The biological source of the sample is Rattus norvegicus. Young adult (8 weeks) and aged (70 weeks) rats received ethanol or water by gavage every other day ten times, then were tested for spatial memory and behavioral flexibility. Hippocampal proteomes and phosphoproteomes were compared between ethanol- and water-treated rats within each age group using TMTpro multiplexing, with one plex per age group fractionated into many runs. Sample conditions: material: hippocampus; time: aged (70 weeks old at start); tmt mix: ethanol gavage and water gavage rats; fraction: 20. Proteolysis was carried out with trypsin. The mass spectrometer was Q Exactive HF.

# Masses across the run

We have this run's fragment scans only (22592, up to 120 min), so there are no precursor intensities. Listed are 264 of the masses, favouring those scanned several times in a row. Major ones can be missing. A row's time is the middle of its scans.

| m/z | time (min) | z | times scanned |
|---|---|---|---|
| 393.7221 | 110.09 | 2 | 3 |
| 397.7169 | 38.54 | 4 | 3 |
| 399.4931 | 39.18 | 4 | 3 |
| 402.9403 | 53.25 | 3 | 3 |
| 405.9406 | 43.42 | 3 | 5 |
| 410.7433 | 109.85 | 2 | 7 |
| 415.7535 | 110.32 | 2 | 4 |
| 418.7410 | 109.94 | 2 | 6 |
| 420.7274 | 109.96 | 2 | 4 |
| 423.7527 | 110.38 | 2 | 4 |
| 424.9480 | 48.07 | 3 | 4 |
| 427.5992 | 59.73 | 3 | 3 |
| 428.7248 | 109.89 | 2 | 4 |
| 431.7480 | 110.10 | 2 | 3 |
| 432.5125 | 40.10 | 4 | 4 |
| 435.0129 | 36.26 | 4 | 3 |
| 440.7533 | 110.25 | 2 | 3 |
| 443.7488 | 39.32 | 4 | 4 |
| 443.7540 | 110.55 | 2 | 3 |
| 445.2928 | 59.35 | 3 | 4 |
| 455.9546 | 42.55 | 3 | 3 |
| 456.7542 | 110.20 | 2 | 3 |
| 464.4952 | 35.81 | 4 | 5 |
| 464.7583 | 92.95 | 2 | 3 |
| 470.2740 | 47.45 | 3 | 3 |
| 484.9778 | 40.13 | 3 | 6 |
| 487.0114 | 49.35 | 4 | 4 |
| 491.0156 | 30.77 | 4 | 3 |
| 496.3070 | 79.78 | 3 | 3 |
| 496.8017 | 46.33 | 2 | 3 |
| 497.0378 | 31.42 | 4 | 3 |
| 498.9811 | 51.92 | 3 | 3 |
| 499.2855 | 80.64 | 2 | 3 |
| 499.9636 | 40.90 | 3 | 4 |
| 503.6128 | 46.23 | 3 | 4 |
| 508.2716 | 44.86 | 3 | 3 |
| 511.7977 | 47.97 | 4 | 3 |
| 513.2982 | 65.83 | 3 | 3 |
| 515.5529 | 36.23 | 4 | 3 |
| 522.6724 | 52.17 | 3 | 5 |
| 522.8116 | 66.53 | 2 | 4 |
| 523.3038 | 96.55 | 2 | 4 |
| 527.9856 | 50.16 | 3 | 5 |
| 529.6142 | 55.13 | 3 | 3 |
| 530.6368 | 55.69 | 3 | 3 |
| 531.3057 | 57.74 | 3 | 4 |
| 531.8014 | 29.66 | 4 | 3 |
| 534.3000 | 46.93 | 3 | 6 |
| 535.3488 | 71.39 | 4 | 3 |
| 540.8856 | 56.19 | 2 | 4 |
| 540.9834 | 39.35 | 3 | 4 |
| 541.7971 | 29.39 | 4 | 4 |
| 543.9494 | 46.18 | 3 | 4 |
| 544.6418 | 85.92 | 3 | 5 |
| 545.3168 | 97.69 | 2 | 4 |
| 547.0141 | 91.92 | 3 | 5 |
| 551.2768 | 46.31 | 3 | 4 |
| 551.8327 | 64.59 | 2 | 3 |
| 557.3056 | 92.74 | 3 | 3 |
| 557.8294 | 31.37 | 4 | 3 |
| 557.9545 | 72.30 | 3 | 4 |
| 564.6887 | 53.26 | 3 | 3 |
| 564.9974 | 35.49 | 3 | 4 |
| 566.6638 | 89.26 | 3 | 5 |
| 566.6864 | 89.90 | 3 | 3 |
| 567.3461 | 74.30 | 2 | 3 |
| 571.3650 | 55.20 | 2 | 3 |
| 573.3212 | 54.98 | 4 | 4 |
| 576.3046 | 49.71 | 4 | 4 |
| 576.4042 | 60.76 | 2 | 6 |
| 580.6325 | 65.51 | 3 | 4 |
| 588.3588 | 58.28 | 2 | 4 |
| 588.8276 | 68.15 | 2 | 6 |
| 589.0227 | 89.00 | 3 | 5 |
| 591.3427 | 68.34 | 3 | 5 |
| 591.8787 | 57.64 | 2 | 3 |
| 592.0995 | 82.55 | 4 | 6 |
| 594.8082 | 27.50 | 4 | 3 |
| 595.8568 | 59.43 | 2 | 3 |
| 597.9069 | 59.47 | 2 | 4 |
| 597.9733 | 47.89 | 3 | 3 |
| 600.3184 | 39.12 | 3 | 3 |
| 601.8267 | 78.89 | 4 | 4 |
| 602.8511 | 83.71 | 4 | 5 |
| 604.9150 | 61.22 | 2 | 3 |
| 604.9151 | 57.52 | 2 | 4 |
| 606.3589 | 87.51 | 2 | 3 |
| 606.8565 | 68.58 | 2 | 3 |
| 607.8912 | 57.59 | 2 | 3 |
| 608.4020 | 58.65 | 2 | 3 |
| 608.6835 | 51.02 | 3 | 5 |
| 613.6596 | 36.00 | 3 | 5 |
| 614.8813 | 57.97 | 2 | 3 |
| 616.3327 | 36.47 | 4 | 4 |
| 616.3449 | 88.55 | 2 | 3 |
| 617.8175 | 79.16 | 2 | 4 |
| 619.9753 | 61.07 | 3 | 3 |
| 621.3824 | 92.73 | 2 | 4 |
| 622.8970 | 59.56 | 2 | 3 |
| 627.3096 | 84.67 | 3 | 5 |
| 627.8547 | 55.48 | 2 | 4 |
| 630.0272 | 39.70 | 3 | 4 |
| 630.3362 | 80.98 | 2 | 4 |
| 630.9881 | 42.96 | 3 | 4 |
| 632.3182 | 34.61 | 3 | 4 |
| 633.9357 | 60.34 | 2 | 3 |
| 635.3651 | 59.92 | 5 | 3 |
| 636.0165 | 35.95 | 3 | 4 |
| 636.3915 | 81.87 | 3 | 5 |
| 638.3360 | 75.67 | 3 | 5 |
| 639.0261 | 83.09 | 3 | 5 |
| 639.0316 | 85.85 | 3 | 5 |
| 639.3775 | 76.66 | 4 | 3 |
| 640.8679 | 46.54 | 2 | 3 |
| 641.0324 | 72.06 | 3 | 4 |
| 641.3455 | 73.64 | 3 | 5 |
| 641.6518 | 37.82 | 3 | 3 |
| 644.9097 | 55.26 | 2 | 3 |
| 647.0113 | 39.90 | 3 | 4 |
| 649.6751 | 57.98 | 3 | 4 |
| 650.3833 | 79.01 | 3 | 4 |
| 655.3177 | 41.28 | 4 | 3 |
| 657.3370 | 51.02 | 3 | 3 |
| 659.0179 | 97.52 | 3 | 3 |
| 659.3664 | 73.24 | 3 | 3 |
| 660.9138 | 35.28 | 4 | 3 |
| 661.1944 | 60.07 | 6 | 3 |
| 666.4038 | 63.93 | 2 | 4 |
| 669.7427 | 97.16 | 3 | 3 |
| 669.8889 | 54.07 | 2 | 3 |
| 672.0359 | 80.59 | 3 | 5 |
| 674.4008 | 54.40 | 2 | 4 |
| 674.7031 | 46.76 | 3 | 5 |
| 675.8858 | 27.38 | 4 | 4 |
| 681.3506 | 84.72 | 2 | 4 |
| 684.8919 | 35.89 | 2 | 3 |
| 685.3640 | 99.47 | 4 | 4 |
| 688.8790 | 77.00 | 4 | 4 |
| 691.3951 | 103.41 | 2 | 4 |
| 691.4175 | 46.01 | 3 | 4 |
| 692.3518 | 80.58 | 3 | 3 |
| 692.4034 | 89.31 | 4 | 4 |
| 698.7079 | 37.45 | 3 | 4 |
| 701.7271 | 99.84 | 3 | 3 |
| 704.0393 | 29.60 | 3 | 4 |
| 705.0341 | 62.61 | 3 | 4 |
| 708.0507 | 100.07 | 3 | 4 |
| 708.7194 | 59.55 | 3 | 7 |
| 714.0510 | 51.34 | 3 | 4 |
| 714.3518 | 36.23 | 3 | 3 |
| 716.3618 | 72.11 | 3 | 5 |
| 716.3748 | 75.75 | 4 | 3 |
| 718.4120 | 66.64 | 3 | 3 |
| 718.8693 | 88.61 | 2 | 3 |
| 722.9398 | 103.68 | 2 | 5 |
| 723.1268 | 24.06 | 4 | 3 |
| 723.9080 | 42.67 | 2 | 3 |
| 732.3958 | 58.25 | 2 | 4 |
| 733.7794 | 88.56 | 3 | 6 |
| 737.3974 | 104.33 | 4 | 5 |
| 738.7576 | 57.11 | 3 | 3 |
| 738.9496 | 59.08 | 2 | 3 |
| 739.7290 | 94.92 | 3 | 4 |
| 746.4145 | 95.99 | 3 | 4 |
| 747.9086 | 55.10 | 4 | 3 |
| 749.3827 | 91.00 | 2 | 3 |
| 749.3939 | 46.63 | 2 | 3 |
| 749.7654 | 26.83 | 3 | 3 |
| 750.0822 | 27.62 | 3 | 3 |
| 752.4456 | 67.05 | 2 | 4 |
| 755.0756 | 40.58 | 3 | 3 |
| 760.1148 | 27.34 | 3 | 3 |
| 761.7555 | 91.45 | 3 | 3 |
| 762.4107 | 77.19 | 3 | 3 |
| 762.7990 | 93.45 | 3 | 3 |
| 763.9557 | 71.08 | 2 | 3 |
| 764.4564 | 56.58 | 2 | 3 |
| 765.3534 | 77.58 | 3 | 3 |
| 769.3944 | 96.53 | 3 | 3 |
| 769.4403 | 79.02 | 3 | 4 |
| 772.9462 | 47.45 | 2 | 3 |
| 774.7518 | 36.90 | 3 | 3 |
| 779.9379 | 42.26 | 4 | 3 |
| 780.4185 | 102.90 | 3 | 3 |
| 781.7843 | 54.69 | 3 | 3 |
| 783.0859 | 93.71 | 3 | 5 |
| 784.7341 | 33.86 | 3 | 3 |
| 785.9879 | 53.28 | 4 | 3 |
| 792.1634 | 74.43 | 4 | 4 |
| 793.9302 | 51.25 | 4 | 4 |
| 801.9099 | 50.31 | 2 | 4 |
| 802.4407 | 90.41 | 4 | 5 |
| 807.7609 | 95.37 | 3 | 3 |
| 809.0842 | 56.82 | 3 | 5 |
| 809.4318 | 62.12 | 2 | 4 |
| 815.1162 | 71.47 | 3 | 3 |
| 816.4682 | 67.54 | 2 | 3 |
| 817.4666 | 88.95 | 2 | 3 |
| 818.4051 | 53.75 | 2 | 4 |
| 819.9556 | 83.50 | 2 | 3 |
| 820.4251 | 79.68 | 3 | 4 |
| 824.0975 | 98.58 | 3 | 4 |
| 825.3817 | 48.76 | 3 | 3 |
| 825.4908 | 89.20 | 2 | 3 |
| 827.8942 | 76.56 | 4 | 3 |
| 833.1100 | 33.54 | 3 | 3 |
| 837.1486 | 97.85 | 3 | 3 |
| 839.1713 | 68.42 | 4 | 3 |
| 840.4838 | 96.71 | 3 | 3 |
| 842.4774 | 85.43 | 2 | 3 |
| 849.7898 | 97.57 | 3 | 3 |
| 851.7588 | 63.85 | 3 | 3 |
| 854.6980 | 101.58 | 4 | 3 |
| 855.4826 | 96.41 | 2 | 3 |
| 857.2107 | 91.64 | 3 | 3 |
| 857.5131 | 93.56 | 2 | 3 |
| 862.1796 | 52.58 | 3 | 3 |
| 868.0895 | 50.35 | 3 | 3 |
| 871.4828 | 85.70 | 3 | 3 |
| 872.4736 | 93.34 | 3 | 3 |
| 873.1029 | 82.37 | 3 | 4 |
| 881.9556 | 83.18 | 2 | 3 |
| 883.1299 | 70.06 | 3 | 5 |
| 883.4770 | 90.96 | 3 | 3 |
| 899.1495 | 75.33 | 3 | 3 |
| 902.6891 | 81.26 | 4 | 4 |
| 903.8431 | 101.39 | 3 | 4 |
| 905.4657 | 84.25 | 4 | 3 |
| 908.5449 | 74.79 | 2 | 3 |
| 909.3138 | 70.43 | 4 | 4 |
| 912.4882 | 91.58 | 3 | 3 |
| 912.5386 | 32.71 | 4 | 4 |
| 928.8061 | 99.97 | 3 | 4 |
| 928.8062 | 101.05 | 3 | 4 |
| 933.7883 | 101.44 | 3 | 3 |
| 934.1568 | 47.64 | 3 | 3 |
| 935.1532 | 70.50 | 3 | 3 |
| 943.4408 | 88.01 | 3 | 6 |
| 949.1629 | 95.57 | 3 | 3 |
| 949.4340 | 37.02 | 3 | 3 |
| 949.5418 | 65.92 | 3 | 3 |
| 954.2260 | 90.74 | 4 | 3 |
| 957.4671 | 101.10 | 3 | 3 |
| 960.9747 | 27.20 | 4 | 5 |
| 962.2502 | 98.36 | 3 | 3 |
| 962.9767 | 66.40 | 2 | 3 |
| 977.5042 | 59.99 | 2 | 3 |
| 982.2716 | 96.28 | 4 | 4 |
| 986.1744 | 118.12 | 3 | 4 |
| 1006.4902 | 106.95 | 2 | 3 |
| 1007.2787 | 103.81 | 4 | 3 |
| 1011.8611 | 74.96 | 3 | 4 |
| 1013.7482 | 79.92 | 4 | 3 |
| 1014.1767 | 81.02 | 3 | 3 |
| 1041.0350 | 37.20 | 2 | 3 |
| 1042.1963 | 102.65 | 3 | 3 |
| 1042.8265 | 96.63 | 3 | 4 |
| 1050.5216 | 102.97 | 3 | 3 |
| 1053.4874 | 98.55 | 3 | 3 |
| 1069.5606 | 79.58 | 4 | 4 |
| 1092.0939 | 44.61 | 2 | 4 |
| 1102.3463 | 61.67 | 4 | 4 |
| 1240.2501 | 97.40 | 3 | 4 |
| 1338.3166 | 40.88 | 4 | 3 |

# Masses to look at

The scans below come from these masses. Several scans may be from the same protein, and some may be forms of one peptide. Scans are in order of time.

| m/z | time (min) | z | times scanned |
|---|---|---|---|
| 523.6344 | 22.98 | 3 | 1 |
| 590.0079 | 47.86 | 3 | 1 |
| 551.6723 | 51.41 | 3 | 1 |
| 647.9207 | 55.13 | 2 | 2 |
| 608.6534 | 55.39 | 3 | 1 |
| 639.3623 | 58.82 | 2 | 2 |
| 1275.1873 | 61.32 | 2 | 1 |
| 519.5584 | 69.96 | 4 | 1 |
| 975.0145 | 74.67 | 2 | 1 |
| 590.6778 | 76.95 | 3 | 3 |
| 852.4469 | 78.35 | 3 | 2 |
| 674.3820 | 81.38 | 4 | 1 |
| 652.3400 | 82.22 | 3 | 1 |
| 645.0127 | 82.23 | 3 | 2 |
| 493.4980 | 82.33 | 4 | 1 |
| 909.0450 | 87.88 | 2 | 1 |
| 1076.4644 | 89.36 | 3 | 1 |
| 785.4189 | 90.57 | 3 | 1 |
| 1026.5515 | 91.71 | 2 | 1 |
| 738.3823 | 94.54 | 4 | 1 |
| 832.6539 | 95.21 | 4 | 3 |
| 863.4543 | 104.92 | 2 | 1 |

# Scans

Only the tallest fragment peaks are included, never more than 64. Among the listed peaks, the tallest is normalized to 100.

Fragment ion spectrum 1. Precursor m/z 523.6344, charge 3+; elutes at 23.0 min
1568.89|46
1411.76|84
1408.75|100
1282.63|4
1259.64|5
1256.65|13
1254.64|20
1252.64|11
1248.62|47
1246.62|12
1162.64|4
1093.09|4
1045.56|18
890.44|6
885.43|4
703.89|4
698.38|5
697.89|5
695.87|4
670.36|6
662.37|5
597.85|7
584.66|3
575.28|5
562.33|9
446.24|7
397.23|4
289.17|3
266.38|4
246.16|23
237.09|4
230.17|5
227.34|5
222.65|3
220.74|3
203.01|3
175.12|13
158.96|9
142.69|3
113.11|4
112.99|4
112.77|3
Annotated peaks:
175.12 y1 +R
246.16 y2 +A
446.24 y4 +AE
575.28 y5 +E
562.33 b4(2+)
597.85 b5(2+) +A
662.37 b6(2+) +E
697.89 b7(2+) +A
1568.89 prec
Proposed peptides:
1. (tmtpro)-QK(tmtpro)EEAEAR (prob. 0.90)
Protein: MAP7 domain-containing protein 1 (Map7d1, A0A8I5ZM56)

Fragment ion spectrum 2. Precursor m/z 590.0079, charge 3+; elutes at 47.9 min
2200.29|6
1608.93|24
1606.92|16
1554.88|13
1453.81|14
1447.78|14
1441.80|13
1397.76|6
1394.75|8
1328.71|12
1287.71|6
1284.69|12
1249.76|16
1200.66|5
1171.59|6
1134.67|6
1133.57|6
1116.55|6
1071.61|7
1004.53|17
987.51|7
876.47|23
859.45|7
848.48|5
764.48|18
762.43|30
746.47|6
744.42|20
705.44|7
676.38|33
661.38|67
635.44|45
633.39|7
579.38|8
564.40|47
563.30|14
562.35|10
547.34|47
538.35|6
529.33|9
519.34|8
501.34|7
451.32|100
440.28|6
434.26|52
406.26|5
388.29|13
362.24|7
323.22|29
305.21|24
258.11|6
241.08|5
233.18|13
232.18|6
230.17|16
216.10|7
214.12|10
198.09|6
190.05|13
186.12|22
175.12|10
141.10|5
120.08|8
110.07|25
Annotated peaks:
451.32 y1 +K(tmtpro)
564.40 y2 +L
635.44 y3 +A
764.48 y4 +E
434.26 b1 +(tmtpro)-E
547.34 b2 +I
661.38 b3 +N
762.43 b4 +T
876.47 b5 +N
1004.53 b6 +Q
1133.57 b7 +E
746.47 y4-18
529.33 b2-18
744.42 b4-18
859.45 b5-17
987.51 b6-17
1116.55 b7-17
406.26 a1
519.34 a2
633.39 a3
848.48 a5
198.09 int NT-18
216.10 int NT
258.11 int QE
305.21 cleaved tag
Proposed peptides:
1. (tmtpro)-EINTNQEALK(tmtpro) (prob. 0.99)
Protein: V-type proton ATPase 116 kDa subunit a 1 (Atp6v0a1, P25286)

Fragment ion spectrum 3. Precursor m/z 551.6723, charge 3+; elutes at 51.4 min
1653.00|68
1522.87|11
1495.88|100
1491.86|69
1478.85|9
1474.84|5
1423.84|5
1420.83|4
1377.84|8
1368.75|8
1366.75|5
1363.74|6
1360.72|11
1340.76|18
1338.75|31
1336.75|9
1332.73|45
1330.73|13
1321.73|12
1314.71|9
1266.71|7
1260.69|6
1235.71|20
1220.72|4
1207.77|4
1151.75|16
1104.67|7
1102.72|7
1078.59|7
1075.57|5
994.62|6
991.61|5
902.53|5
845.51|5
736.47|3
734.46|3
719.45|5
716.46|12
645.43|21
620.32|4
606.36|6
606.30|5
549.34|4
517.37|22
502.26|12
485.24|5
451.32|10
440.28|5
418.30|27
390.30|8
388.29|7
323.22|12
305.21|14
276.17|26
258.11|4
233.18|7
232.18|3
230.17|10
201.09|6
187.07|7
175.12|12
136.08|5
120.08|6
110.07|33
Annotated peaks:
175.12 y1 +R
276.17 y2 +T
502.26 y4 +PE
1104.67 y7 +GLK(tmtpro)
1235.71 y8 +M
418.30 b1 +(tmtpro)-I
549.34 b2 +M
606.36 b3 +G
719.45 b4 +L
1151.75 b5 +K(tmtpro)
1377.84 b7 +PE
485.24 y4-17
390.30 a1
1653.00 prec
305.21 cleaved tag
Proposed peptides:
1. (tmtpro)-IMGLK(tmtpro)PETR (prob. 0.99)
Protein: Neural cell adhesion molecule 1 (Ncam1, P13596)

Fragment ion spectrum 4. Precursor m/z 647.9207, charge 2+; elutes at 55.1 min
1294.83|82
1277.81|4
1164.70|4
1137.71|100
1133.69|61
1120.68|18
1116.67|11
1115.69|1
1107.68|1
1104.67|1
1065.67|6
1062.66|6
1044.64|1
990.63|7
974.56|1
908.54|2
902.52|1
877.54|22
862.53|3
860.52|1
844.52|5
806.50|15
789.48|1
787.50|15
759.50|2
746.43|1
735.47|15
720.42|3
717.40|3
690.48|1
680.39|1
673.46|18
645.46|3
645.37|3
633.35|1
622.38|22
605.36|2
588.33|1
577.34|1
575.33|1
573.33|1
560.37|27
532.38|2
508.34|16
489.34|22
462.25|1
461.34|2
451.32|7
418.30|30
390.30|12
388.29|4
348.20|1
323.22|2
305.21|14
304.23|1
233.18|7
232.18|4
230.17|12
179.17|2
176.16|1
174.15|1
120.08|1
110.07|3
Annotated peaks:
451.32 y1 +K(tmtpro)
508.34 y2 +G
622.38 y3 +N
735.47 y4 +L
806.50 y5 +A
877.54 y6 +A
418.30 b1 +(tmtpro)-L
489.34 b2 +A
560.37 b3 +A
673.46 b4 +L
787.50 b5 +N
844.52 b6 +G
605.36 y3-17
789.48 y5-17
860.52 y6-17
390.30 a1
461.34 a2
532.38 a3
645.46 a4
759.50 a5
1294.83 prec
305.21 cleaved tag
Proposed peptides:
1. (tmtpro)-LAALNGK(tmtpro) (prob. 0.99)
Protein: Neural cell adhesion molecule 1 (Ncam1, P13596)

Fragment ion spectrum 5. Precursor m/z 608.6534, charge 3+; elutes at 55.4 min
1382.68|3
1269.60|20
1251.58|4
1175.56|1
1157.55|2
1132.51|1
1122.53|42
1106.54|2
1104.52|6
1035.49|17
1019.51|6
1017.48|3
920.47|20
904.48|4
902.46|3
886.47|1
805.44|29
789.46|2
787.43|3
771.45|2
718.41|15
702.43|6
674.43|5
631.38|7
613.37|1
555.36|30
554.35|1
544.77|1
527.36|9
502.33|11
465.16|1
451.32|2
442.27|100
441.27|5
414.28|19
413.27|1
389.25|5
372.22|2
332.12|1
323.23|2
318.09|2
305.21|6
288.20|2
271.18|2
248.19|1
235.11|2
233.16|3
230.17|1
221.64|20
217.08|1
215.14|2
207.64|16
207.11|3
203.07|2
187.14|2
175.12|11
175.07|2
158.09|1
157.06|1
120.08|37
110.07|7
Annotated peaks:
175.12 y1 +R
288.20 y2 +I
389.25 y3 +T
502.33 y4 +L
631.38 y5 +E
718.41 y6 +S
805.44 y7 +S
920.47 y8 +D
1035.49 y9 +D
1122.53 y10 +S
1269.60 y11 +F
1382.68 y12 +I
442.27 b1 +(tmtpro)-H
221.64 b1(2+)
555.36 b2 +I
702.43 b3 +F
789.46 b4 +S
904.48 b5 +D
1019.51 b6 +D
1106.54 b7 +S
158.09 y1-17
271.18 y2-17
372.22 y3-17
613.37 y5-18
787.43 y7-18
902.46 y8-18
1017.48 y9-18
1104.52 y10-18
1251.58 y11-18
771.45 b4-18
886.47 b5-18
544.77 b7-18(2+)
1175.56 b8-18
414.28 a1
527.36 a2
674.43 a3
157.06 int SS-18
175.07 int SS
187.14 int LT-28
203.07 int SD
207.11 int FS-28
215.14 int LT
217.08 int SE
235.11 int FS
318.09 int SDD
465.16 int FSDD
110.07 H immonium
120.08 F immonium
305.21 cleaved tag
Proposed peptides:
1. (tmtpro)-HIFSDDSSELTIR (prob. 0.99)
Protein: Neural cell adhesion molecule 1 (Ncam1, P13596)

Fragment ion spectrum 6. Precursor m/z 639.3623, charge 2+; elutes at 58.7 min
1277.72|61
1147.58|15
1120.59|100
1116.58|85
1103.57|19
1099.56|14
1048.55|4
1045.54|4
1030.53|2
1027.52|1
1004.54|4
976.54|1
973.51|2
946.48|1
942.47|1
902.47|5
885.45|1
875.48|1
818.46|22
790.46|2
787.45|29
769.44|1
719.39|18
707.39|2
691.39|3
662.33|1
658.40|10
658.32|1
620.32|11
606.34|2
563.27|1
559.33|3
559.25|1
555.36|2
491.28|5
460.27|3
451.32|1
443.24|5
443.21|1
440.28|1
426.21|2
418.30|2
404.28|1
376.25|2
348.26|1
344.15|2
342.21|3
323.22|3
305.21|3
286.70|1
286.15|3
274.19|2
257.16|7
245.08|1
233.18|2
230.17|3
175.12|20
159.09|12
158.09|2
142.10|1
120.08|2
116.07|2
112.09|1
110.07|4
Annotated peaks:
175.12 y1 +R
274.19 y2 +V
460.27 y3 +W
559.33 y4 +V
658.40 y5 +V
787.45 y6 +E
902.47 y7 +D
376.25 b1 +(tmtpro)-A
491.28 b2 +D
620.32 b3 +E
719.39 b4 +V
818.46 b5 +V
1004.54 b6 +W
158.09 y1-17
257.16 y2-17
443.24 y3-17
769.44 y6-18
885.45 y7-17
348.26 a1
691.39 a4
790.46 a5
976.54 a6
1277.72 prec
344.15 int DEV
443.21 int DEVV
112.09 R-17 immonium
159.09 W immonium
305.21 cleaved tag
Proposed peptides:
1. (tmtpro)-ADEVVWVR (prob. 0.99)
Protein: Aspartate--tRNA ligase, cytoplasmic (Dars1, P15178)

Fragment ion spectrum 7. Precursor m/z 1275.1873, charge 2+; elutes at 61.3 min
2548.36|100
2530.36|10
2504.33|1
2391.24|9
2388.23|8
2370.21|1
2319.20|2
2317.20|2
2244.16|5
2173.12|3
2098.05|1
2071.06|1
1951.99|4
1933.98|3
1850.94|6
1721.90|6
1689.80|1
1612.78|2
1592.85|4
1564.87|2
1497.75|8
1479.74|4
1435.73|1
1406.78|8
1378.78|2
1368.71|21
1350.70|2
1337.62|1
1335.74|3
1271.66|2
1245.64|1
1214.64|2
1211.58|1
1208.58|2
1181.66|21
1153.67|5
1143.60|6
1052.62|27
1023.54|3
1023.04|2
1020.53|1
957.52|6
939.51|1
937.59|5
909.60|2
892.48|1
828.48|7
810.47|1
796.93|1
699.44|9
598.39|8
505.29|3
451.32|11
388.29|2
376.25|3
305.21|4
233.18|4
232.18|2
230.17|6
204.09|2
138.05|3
Annotated peaks:
451.32 y1 +K(tmtpro)
598.39 y2 +F
699.44 y3 +T
828.48 y4 +E
957.52 y5 +E
1143.60 y6 +W
1214.64 y7 +A
1271.66 y8 +G
1368.71 y9 +P
1497.75 y10 +E
1612.78 y11 +D
1023.04 y12(2+) +K(tmtpro)
376.25 b1 +(tmtpro)-A
505.29 b2 +E
937.59 b3 +K(tmtpro)
1052.62 b4 +D
1181.66 b5 +E
1335.74 b7 +PG
1406.78 b8 +A
1592.85 b9 +W
796.93 b9(2+)
1721.90 b10 +E
1850.94 b11 +E
1951.99 b12 +T
810.47 y4-18
939.51 y5-18
1350.70 y9-18
1479.74 y10-18
1933.98 b12-18
909.60 a3
1153.67 a5
1378.78 a8
1564.87 a9
305.21 cleaved tag
1023.54 y12(2+) 13C
Proposed peptides:
1. (tmtpro)-AEK(tmtpro)DEPGAWEETFK(tmtpro) (prob. 0.99)
Protein: Glucosidase II alpha subunit (Ganab, D3ZAN3)

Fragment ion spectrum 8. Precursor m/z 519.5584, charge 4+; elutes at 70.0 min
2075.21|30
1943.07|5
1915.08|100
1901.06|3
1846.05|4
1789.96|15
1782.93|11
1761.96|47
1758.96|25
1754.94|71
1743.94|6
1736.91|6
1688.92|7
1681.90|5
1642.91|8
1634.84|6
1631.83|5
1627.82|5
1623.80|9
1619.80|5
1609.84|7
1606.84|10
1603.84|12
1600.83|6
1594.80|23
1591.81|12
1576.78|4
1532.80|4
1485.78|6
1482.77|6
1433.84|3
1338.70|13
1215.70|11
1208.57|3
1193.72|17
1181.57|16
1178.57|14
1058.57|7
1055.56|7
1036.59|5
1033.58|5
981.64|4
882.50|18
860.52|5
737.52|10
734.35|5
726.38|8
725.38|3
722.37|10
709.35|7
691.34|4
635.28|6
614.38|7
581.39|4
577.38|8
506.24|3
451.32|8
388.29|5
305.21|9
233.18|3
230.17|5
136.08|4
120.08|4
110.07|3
Annotated peaks:
451.32 y1 +K(tmtpro)
614.38 y2 +Y
860.52 y4 +FV
1338.70 y8
737.52 b1 +(tmtpro)-K(tmtpro)
981.64 b3 +PF
1215.70 b5 +PD(na)
2075.21 prec
120.08 F immonium
136.08 Y immonium
305.21 cleaved tag
Proposed peptides:
1. (tmtpro)-K(tmtpro)PFPDFVYK(tmtpro) plus a sodium ion in place of a proton (+21.982 Da), site not determined (prob. 0.40)
Protein: Dihydropyrimidinase-related protein 2 (Dpysl2, P47942), if the peptide is right

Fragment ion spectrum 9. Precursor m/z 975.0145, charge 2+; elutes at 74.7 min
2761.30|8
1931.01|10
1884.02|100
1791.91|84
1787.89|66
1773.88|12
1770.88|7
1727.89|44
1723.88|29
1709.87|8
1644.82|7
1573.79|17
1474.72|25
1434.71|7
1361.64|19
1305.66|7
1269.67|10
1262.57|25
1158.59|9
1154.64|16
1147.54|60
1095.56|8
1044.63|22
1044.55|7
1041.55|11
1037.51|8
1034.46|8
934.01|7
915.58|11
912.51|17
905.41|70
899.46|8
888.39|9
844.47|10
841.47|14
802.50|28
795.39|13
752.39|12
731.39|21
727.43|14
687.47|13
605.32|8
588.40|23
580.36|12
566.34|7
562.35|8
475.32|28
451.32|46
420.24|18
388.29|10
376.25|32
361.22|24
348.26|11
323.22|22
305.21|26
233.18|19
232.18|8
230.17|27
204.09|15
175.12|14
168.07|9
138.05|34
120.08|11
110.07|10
Annotated peaks:
451.32 y1 +K(tmtpro)
580.36 y2 +E
727.43 y3 +F
841.47 y4 +N
912.51 y5 +A
1041.55 y6 +E
1154.64 y7 +L
1269.67 y8 +D
420.24 b1 +(tmtpro)-D
795.39 b4 +M(ox)ID
1037.51 b6 +LE
562.35 y2-18
731.39 b4-64
844.47 b5-64
1044.55 b7-64
1158.59 b8-64
1305.66 b9-64
1434.71 b10-64
120.08 F immonium
305.21 cleaved tag
Proposed peptides:
1. (tmtpro)-DM(ox)IDLEANFEK(tmtpro) (prob. 0.99)
Protein: V-type proton ATPase 116 kDa subunit a 1 (Atp6v0a1, P25286)

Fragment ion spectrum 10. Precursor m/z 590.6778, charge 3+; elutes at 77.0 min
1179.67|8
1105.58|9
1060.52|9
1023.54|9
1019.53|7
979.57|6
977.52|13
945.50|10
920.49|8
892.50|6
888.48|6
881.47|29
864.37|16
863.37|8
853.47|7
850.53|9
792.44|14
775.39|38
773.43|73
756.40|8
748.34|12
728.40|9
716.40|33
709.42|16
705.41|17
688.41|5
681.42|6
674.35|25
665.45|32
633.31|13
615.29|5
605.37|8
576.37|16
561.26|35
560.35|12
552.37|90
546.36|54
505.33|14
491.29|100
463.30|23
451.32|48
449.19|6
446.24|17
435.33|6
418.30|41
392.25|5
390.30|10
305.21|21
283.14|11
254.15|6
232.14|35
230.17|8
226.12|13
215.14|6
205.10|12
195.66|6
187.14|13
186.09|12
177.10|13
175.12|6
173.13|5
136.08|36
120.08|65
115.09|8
Annotated peaks:
451.32 y1 +K(tmtpro)
552.37 y2 +T
665.45 y3 +L
850.53 y5 +GQ
491.29 b1 +(tmtpro)-W
716.40 b3 +PQ
773.43 b4 +G
920.49 b5 +F
977.52 b6 +G
1105.58 b7 +Q
756.40 b4-17
463.30 a1
560.35 a2
688.41 a3
892.50 a5
177.10 int GF-28
186.09 int QG
187.14 int LT-28
205.10 int GF
215.14 int LT
226.12 int PQ
283.14 int PQG
615.29 int PQGFGQ
120.08 F immonium
305.21 cleaved tag
Proposed peptides:
1. (tmtpro)-WPQGFGQLTK(tmtpro) (prob. 0.99)
Protein: Lysosomal acid phosphatase (Acp2, P20611) (or a close relative)
Further peaks fit a co-eluting peptide: (tmtpro)-SLAESIDDALNC(cam)R (3+), giving y1 175.12, y3 449.19, b2 505.33, b3 576.37, y5 633.31, b4 705.41, y6 748.34, b5 792.44, y7 863.37

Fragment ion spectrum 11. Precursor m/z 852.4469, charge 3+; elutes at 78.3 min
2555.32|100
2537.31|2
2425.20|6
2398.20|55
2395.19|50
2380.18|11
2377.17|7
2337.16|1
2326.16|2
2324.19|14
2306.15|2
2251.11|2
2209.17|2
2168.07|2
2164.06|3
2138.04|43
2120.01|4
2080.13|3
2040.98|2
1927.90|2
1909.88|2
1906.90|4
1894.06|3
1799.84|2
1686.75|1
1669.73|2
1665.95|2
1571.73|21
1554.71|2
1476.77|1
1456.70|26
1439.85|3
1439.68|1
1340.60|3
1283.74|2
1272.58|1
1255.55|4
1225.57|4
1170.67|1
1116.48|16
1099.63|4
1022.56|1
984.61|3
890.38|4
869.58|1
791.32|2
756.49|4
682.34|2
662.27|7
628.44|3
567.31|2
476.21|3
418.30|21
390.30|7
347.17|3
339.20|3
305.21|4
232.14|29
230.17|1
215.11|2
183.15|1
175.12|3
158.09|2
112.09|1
Annotated peaks:
175.12 y1 +R
232.14 y2 +G
347.17 y3 +D
476.21 y4 +E
662.27 y6 +GE
791.32 y7 +E
890.38 y8 +V
1116.48 y10 +PE
1272.58 y11 +R
1456.70 y13 +AI
1571.73 y14 +D
1686.75 y15 +D
1799.84 y16 +L
1927.90 y17 +Q
2040.98 y18 +L
2138.04 y19 +P
418.30 b1 +(tmtpro)-L
628.44 b3 +PL
756.49 b4 +Q
869.58 b5 +L
984.61 b6 +D
1099.63 b7 +D
1170.67 b8 +A
1283.74 b9 +I
1439.85 b10 +R
1665.95 b12 +PE
1894.06 b14 +VE
2080.13 b16 +GE
2209.17 b17 +E
2324.19 b18 +D
158.09 y1-17
215.11 y2-17
1255.55 y11-17
1439.68 y13-17
1554.71 y14-17
1669.73 y15-17
1909.88 y17-18
2120.01 y19-18
390.30 a1
2555.32 prec
339.20 int PLQ
567.31 int PLQLD
682.34 int PLQLDD
112.09 R-17 immonium
305.21 cleaved tag
Proposed peptides:
1. (tmtpro)-LPLQLDDAIRPEVEGEEDGR (prob. 0.99)
Protein: Aspartate--tRNA ligase, cytoplasmic (Dars1, P15178)

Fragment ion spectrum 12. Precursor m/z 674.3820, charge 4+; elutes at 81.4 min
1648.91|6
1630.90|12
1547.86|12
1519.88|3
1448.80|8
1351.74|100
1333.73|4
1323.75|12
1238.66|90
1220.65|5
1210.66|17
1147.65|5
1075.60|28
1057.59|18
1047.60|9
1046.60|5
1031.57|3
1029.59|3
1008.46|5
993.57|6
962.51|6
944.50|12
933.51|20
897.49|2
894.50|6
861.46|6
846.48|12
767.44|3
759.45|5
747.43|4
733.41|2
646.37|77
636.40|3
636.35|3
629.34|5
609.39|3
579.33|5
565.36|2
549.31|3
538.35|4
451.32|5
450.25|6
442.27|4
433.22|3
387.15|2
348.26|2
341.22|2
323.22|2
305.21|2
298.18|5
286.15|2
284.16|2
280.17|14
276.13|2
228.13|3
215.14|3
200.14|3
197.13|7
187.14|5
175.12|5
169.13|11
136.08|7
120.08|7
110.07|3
Annotated peaks:
175.12 y1 +R
450.25 y3 +FQ
549.31 y4 +V
646.37 y5 +P
759.45 y6 +I
846.48 y7 +S
933.51 y8 +S
1046.60 y9 +L
1147.65 y10 +T
442.27 b1 +(tmtpro)-H
579.33 b2 +H
636.35 b3 +G
733.41 b4 +P
861.46 b5 +Q
962.51 b6 +T
1075.60 b7 +L
1238.66 b8 +Y
1351.74 b9 +L
1448.80 b10 +P
1547.86 b11 +V
1648.91 b12 +T
286.15 y2-17
433.22 y3-17
629.34 y5-17
944.50 b6-18
1057.59 b7-18
1220.65 b8-18
1333.73 b9-18
1630.90 b12-18
1047.60 a7
1210.66 a8
1323.75 a9
169.13 int PV-28
187.14 int TL-28
197.13 int PV
215.14 int TL
276.13 int FQ
280.17 int PVT-18
298.18 int PVT
110.07 H immonium
120.08 F immonium
136.08 Y immonium
305.21 cleaved tag
Proposed peptides:
1. (tmtpro)-HHGPQTLYLPVTLSSIPVFQR (prob. 0.99)
Protein: Glucosidase II alpha subunit (Ganab, D3ZAN3)

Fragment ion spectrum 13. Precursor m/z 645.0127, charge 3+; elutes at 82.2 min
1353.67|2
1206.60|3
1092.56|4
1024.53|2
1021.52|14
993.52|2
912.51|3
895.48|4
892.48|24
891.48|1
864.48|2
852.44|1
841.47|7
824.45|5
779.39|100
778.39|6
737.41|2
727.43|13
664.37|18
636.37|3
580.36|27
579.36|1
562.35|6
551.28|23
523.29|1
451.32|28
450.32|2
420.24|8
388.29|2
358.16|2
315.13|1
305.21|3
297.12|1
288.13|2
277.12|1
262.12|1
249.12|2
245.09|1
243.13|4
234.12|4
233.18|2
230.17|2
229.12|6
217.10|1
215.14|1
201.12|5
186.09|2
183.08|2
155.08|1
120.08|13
Relative to scan 9, this peptide measures about 16.00 Da lighter. Recurring here: scan 9's b1, y1, y2, y3, y4 and y5. Shifted by that mass: scan 9's b4 to 779.39, b6 to 1021.52.
Annotated peaks:
451.32 y1 +K(tmtpro)
580.36 y2 +E
727.43 y3 +F
841.47 y4 +N
912.51 y5 +A
420.24 b1 +(tmtpro)-D
551.28 b2 +M
664.37 b3 +I
779.39 b4 +D
892.48 b5 +L
1021.52 b6 +E
1092.56 b7 +A
1206.60 b8 +N
1353.67 b9 +F
562.35 y2-18
824.45 y4-17
895.48 y5-17
1024.53 y6-17
523.29 a2
636.37 a3
864.48 a5
993.52 a6
186.09 int AN
201.12 int ID-28
215.14 int LE-28
229.12 int ID
234.12 int NF-28
243.13 int LE
249.12 int FE-28
262.12 int NF
277.12 int FE
297.12 int EAN-18
315.13 int EAN
358.16 int DLE
120.08 F immonium
305.21 cleaved tag
Proposed peptides:
1. (tmtpro)-DMIDLEANFEK(tmtpro) (prob. 0.99)
Protein: V-type proton ATPase 116 kDa subunit a 1 (Atp6v0a1, P25286)

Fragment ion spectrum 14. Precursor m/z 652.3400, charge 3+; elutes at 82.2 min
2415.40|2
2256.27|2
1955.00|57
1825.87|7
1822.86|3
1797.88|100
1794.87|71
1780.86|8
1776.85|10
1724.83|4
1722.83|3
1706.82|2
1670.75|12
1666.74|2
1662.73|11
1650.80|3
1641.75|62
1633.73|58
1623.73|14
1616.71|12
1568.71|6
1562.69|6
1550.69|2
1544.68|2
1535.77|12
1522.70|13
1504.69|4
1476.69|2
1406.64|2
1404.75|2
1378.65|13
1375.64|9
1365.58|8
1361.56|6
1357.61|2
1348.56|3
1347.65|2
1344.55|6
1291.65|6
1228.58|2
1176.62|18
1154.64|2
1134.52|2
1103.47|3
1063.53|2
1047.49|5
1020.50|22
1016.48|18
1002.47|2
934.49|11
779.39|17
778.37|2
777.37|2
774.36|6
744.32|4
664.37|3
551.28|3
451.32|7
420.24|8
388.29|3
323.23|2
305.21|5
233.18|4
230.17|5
Annotated peaks:
451.32 y1 +K(tmtpro)
1063.53 y6
1176.62 y7 +L
1291.65 y8 +D
1535.77 y10 +MI
420.24 b1 +(tmtpro)-D
551.28 b2 +M
664.37 b3 +I
779.39 b4 +D
1228.58 b8
1375.64 b9 +F
1504.69 b10 +E
1347.65 a9
1476.69 a10
1955.00 prec
305.21 cleaved tag
Proposed peptides:
1. (tmtpro)-DMIDLEANFEK(tmtpro) + a sodium ion in place of a proton (+21.982 Da) (site open) (prob. 0.40)
Protein: V-type proton ATPase 116 kDa subunit a 1 (Atp6v0a1, P25286), if the peptide is right

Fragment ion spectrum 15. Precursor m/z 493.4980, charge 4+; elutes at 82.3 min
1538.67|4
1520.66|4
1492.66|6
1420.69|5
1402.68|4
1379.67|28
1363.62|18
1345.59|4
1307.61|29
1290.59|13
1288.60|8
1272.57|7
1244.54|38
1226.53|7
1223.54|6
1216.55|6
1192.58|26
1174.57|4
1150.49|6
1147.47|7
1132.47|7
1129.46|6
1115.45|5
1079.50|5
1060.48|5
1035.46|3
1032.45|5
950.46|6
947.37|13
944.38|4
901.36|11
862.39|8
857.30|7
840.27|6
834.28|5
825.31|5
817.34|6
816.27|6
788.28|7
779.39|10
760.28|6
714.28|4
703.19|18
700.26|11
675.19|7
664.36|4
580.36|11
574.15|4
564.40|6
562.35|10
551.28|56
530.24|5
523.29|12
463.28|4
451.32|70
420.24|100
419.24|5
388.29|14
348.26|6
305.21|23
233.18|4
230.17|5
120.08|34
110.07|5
Compared with scan 13, the neutral mass is about 37.95 Da heavier. Shared peaks include scan 13's b1, b2, b3, b4, y1 and y2. Moved by the same mass: scan 13's b8 to 1244.54.
Annotated peaks:
451.32 y1 +K(tmtpro)
580.36 y2 +E
1079.50 y6
1192.58 y7 +L
1307.61 y8 +D
1420.69 y9 +I
420.24 b1 +(tmtpro)-D
551.28 b2 +M
664.36 b3 +I
779.39 b4 +D
1244.54 b8
1520.66 b10 +FE
562.35 y2-18
1174.57 y7-18
1290.59 y8-17
1402.68 y9-18
1226.53 b8-18
523.29 a2
1216.55 a8
1492.66 a10
120.08 F immonium
305.21 cleaved tag
Proposed peptides:
1. (tmtpro)-DMIDLEANFEK(tmtpro) plus a calcium ion in place of two protons (+37.947 Da), site not determined (prob. 0.90)
Protein: V-type proton ATPase 116 kDa subunit a 1 (Atp6v0a1, P25286)

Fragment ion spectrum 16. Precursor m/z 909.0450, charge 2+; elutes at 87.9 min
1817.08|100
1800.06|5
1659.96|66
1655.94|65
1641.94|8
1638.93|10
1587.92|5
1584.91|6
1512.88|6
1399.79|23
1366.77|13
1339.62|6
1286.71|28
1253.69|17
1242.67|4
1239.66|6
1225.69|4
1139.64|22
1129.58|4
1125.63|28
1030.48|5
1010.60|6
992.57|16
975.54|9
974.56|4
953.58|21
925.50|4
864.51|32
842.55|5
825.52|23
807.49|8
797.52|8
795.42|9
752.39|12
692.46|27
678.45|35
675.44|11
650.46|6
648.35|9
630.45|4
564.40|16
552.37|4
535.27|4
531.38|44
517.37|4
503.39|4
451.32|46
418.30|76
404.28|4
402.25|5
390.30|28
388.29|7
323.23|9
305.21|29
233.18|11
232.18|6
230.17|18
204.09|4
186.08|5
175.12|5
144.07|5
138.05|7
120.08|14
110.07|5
Annotated peaks:
451.32 y1 +K(tmtpro)
564.40 y2 +L
692.46 y3 +Q
807.49 y4 +D
864.51 y5 +G
992.57 y6 +Q
1139.64 y7 +F
1286.71 y8 +F
1399.79 y9 +I
418.30 b1 +(tmtpro)-I
531.38 b2 +I
678.45 b3 +F
825.52 b4 +F
953.58 b5 +Q
1010.60 b6 +G
1125.63 b7 +D
1253.69 b8 +Q
1366.77 b9 +L
675.44 y3-17
974.56 y6-18
975.54 y6-17
390.30 a1
503.39 a2
650.46 a3
797.52 a4
1225.69 a8
1817.08 prec
120.08 F immonium
305.21 cleaved tag
Proposed peptides:
1. (tmtpro)-IIFFQGDQLK(tmtpro) (prob. 0.99)
Protein: V-type proton ATPase 116 kDa subunit a 1 (Atp6v0a1, P25286)

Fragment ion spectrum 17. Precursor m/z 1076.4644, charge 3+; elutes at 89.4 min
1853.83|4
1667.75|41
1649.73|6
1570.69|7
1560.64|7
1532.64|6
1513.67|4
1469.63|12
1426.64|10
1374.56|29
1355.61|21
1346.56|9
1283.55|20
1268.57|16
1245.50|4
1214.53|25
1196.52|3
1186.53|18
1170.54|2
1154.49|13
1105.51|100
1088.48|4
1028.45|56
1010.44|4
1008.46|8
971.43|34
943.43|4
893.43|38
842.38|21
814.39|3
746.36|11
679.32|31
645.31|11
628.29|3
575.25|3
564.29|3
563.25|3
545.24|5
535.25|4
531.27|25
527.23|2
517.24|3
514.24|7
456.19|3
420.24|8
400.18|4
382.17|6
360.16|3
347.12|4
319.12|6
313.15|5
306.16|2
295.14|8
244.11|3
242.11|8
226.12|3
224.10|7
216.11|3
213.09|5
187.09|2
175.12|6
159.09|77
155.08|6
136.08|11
Annotated peaks:
175.12 y1 +R
306.16 y2 +M
531.27 y4 +PQ
645.31 y5 +N
746.36 y6 +T
893.43 y7 +F
1008.46 y8 +D
1105.51 y9 +P
1268.57 y10 +Y
1355.61 y11 +S
1426.64 y12 +A
1513.67 y13 +S
1570.69 y14 +G
1667.75 y15 +P
1853.83 y16 +W
420.24 b1 +(tmtpro)-D
564.29 b3 +GS
679.32 b4 +D
842.38 b5 +Y
971.43 b6 +E
1028.45 b7 +G
1214.53 b8 +W
1374.56 b9 +C(cam)
1560.64 b10 +W
514.24 y4-17
628.29 y5-17
1088.48 y9-17
1649.73 y15-18
1010.44 b7-18
1196.52 b8-18
814.39 a5
943.43 a6
1186.53 a8
1346.56 a9
1532.64 a10
155.08 int PG
213.09 int PD
216.11 int GW-28
224.10 int PGS-18
226.12 int PQ
242.11 int PGS
244.11 int GW
295.14 int TNP-18
313.15 int TNP
319.12 int WC(cam)-28
347.12 int WC(cam)
360.16 int PDF
400.18 int PGSAS
563.25 int PGSASY
575.25 int PDFTN
136.08 Y immonium
159.09 W immonium
Proposed peptides:
1. (tmtpro)-DGSDYEGWC(cam)WPGSASYPDFTNPQMR (prob. 0.99)
Protein: Glucosidase II alpha subunit (Ganab, D3ZAN3)

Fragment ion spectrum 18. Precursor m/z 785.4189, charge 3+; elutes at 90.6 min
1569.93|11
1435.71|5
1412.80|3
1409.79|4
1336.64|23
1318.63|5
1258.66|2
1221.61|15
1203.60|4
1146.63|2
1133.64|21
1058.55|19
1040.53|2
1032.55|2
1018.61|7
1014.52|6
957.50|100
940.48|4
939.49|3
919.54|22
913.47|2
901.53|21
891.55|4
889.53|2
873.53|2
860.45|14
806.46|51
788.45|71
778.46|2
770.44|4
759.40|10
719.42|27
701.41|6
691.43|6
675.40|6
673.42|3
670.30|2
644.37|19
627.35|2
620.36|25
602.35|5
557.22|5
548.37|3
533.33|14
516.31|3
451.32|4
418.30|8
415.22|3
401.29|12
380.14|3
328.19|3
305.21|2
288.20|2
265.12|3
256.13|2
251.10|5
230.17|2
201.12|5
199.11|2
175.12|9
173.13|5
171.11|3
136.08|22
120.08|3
Annotated peaks:
175.12 y1 +R
288.20 y2 +L
401.29 y3 +L
516.31 y4 +D
644.37 y5 +Q
759.40 y6 +D
860.45 y7 +T
957.50 y8 +P
1058.55 y9 +T
1221.61 y10 +Y
1336.64 y11 +D
1435.71 y12 +V
418.30 b1 +(tmtpro)-I
533.33 b2 +D
620.36 b3 +S
719.42 b4 +V
806.46 b5 +S
919.54 b6 +L
1018.61 b7 +V
1133.64 b8 +D
627.35 y5-17
939.49 y8-18
940.48 y8-17
1040.53 y9-18
1203.60 y10-18
1318.63 y11-18
602.35 b3-18
701.41 b4-18
788.45 b5-18
901.53 b6-18
691.43 a4
778.46 a5
891.55 a6
171.11 int TP-28
173.13 int SL-28
199.11 int TP
201.12 int SL
265.12 int YT
328.19 int LVD
380.14 int DYT
415.22 int SLVD
557.22 int PTDQD
670.30 int PTDQDL
136.08 Y immonium
305.21 cleaved tag
Proposed peptides:
1. (tmtpro)-IDSVSLVDYTPTDQDLLR (prob. 0.99)
Protein: Guanine nucleotide-binding protein G(olf) subunit alpha (Gnal, P38406)

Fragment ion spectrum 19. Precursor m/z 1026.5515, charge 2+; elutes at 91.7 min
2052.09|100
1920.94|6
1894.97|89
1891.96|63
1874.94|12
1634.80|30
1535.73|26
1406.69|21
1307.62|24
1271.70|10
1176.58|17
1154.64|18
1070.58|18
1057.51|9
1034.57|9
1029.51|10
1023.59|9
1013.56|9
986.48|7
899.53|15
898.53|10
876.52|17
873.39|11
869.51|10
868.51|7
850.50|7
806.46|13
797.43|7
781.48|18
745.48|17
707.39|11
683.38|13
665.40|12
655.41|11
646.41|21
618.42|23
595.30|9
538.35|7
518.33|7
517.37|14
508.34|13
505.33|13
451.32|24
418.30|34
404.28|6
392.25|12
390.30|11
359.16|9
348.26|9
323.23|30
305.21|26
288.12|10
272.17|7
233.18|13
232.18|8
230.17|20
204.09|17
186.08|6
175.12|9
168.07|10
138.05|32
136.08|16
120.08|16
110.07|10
Annotated peaks:
175.12 y1 +R
272.17 y2 +P
683.38 y6
797.43 y7 +N
1029.51 y9 +MT
1176.58 y10 +F
1307.62 y11 +M
1406.69 y12 +V
1535.73 y13 +E
1634.80 y14 +V
418.30 b1 +(tmtpro)-L
517.37 b2 +V
646.41 b3 +E
745.48 b4 +V
876.52 b5 +M
1023.59 b6 +F
390.30 a1
618.42 a3
2052.09 prec
120.08 F immonium
305.21 cleaved tag
Proposed peptides:
1. (tmtpro)-LVEVMFMTNPSVQPR (prob. 0.99)
Protein: Ubiquitin conjugation factor E4 (Ube4b, A0A8I6GAW9)

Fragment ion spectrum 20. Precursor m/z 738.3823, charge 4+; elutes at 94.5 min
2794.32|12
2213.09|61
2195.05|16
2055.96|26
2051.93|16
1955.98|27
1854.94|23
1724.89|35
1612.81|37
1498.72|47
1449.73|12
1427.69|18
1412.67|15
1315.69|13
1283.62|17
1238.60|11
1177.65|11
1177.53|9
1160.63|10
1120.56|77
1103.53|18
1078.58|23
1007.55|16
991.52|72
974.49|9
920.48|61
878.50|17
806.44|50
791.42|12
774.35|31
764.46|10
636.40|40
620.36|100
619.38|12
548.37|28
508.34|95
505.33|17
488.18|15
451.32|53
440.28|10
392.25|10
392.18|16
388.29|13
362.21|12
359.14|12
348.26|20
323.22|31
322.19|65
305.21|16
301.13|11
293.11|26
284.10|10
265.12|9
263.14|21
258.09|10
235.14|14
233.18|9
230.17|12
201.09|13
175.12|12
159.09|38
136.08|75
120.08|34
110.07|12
Annotated peaks:
451.32 y1 +K(tmtpro)
508.34 y2 +G
636.40 y3 +Q
764.46 y4 +Q
878.50 y5 +N
1007.55 y6 +E
1078.58 y7 +A
1177.65 y8 +V
392.25 b1 +(tmtpro)-S
505.33 b2 +L
620.36 b3 +D
806.44 b4 +W
920.48 b5 +N
991.52 b6 +A
1120.56 b7 +E
1283.62 b8 +Y
1412.67 b9 +E
619.38 y3-17
1160.63 y8-17
974.49 b6-17
1103.53 b7-17
1854.94 b13-18
201.09 int AE
235.14 int VY-28
263.14 int VY
265.12 int EY-28
293.11 int EY
301.13 int WN
362.21 int VYV
392.18 int YEV
136.08 Y immonium
159.09 W immonium
305.21 cleaved tag
Proposed peptides:
1. (tmtpro)-SLDWNAEYEVYVVAENQQGK(tmtpro) (prob. 0.99)
Protein: Neural cell adhesion molecule 1 (Ncam1, P13596)

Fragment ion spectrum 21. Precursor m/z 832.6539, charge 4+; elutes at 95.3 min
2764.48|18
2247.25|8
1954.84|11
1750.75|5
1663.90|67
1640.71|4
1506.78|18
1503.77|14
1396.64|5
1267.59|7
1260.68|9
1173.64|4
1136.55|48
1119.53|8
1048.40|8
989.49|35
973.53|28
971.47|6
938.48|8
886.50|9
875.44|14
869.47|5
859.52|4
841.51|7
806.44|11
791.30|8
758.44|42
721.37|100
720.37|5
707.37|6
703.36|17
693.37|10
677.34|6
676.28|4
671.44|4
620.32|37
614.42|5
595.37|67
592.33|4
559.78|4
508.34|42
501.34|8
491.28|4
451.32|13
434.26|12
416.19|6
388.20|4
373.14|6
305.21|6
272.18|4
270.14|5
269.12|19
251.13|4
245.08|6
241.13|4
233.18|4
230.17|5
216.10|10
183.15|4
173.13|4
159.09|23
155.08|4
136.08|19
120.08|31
Annotated peaks:
451.32 y1 +K(tmtpro)
508.34 y2 +G
595.37 y3 +S
758.44 y4 +Y
886.50 y5 +Q
973.53 y6 +S
1173.64 y8 +SI
1260.68 y9 +S
434.26 b1 +(tmtpro)-E
491.28 b2 +G
620.32 b3 +E
721.37 b4 +T
875.44 b6 +PG
989.49 b7 +N
1136.55 b8 +F
1267.59 b9 +M
1396.64 b10 +E
1640.71 b12 +DE
1954.84 b14 +QW
869.47 y5-17
703.36 b4-18
971.47 b7-18
1119.53 b8-17
1750.75 b13-18
592.33 a3
693.37 a4
155.08 int PG
216.10 int SQ
245.08 int ED
269.12 int PGN
373.14 int DEQ
416.19 int PGNF
676.28 int PGNFME
120.08 F immonium
136.08 Y immonium
159.09 W immonium
305.21 cleaved tag
Proposed peptides:
1. (tmtpro)-EGETPGNFMEDEQWLSSISQYSGK(tmtpro) (prob. 0.99)
Protein: SPARC/osteonectin, cwcv and kazal like domains proteoglycan 2 (Spock2, A0ABK0M3A9)

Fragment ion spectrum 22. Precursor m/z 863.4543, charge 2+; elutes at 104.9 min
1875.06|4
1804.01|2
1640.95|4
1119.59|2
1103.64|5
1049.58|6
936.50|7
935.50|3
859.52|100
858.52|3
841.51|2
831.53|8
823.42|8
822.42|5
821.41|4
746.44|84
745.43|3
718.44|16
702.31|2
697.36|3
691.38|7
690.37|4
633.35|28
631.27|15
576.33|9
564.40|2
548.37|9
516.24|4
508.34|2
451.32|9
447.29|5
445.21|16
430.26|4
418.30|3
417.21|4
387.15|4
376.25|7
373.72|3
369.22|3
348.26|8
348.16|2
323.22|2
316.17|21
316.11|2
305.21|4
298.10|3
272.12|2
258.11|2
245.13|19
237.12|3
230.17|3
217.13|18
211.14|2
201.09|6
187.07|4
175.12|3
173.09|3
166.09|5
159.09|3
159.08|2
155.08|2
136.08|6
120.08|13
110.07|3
Annotated peaks:
166.09 y1 +F
237.12 y2 +A
376.25 b1 +(tmtpro)-A
447.29 b2 +A
576.33 b3 +E
633.35 b4 +G
746.44 b5 +L
859.52 b6 +L
1103.64 b8 +PF
841.51 b6-18
348.26 a1
718.44 a5
831.53 a6
159.08 int EG-28
173.09 int AE-28
187.07 int EG
201.09 int AE
211.14 int LP
217.13 int PF-28
245.13 int PF
258.11 int AEG
272.12 int AEA
298.10 int EAD-18
316.11 int EAD
316.17 int PFA
348.16 int FAE
387.15 int AEAD
445.21 int PFAE
516.24 int PFAEA
631.27 int PFAEAD
120.08 F immonium
305.21 cleaved tag
Proposed peptides:
1. (tmtpro)-AAEGLLPFAEADAF (prob. 0.99)
Protein: MAP7 domain-containing protein 1 (Map7d1, A0A8I5ZM56)

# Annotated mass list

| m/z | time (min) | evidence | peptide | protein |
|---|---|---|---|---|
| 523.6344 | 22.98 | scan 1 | (tmtpro)-QK(tmtpro)EEAEAR | Map7d1 |
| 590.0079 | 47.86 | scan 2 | (tmtpro)-EINTNQEALK(tmtpro) | Atp6v0a1 |
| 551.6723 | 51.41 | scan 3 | (tmtpro)-IMGLK(tmtpro)PETR | Ncam1 |
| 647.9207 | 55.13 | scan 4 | (tmtpro)-LAALNGK(tmtpro) | Ncam1 |
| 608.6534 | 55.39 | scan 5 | (tmtpro)-HIFSDDSSELTIR | Ncam1 |
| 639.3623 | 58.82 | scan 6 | (tmtpro)-ADEVVWVR | Dars1 |
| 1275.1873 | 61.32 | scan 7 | (tmtpro)-AEK(tmtpro)DEPGAWEETFK(tmtpro) | Ganab |
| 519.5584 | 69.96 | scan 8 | (tmtpro)-K(tmtpro)PFPDFVYK(tmtpro), carrying a sodium ion in place of a proton (+21.982 Da) at an undetermined site (only a guess) | Dpysl2, if the peptide is right |
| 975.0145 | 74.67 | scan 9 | (tmtpro)-DM(ox)IDLEANFEK(tmtpro) | Atp6v0a1 |
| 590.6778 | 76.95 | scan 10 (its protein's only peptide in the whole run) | (tmtpro)-WPQGFGQLTK(tmtpro) | Acp2 (or a close relative) (rests on one peptide) |
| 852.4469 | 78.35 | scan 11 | (tmtpro)-LPLQLDDAIRPEVEGEEDGR | Dars1 |
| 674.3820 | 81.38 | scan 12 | (tmtpro)-HHGPQTLYLPVTLSSIPVFQR | Ganab |
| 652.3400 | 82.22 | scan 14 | (tmtpro)-DMIDLEANFEK(tmtpro) with a sodium ion in place of a proton (+21.982 Da) (unlocalised) (only a guess) | Atp6v0a1, if the peptide is right |
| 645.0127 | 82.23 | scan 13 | (tmtpro)-DMIDLEANFEK(tmtpro) | Atp6v0a1 |
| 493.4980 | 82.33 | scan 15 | (tmtpro)-DMIDLEANFEK(tmtpro) with a calcium ion in place of two protons (+37.947 Da); the site is not settled | Atp6v0a1 |
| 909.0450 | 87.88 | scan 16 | (tmtpro)-IIFFQGDQLK(tmtpro) | Atp6v0a1 |
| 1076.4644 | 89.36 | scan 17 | (tmtpro)-DGSDYEGWC(cam)WPGSASYPDFTNPQMR | Ganab |
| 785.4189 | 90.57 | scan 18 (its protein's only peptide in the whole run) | (tmtpro)-IDSVSLVDYTPTDQDLLR | Gnal (rests on one peptide) |
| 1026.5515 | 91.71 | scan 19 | (tmtpro)-LVEVMFMTNPSVQPR | Ube4b |
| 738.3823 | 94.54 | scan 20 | (tmtpro)-SLDWNAEYEVYVVAENQQGK(tmtpro) | Ncam1 |
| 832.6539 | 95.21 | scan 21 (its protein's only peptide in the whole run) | (tmtpro)-EGETPGNFMEDEQWLSSISQYSGK(tmtpro) | Spock2 (rests on one peptide) |
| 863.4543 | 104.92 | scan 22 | (tmtpro)-AAEGLLPFAEADAF | Map7d1 |

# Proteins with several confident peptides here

- Scans 1 and 22: 2 peptides of MAP7 domain-containing protein 1 (Map7d1, A0A8I5ZM56). These scans cover residues 684-691 and 821-834 of its 849 residues.
- Scans 2, 9, 13, 15 and 16: 3 peptides of V-type proton ATPase 116 kDa subunit a 1 (Atp6v0a1, P25286). These scans cover residues 93-103, 110-119 and 221-230 of its 838 residues. Scan 14 may belong here too.
- Scans 3, 4, 5 and 20: 4 peptides of Neural cell adhesion molecule 1 (Ncam1, P13596). These scans cover residues 264-276, 574-582, 587-593 and 673-692 of its 858 residues.
- Scans 6 and 11: 2 peptides of Aspartate--tRNA ligase, cytoplasmic (Dars1, P15178). These scans cover residues 56-63 and 152-171 of its 501 residues.
- Scans 7, 12 and 17: 3 peptides of Glucosidase II alpha subunit (Ganab, D3ZAN3). These scans cover residues 240-253, 516-540 and 807-827 of its 966 residues.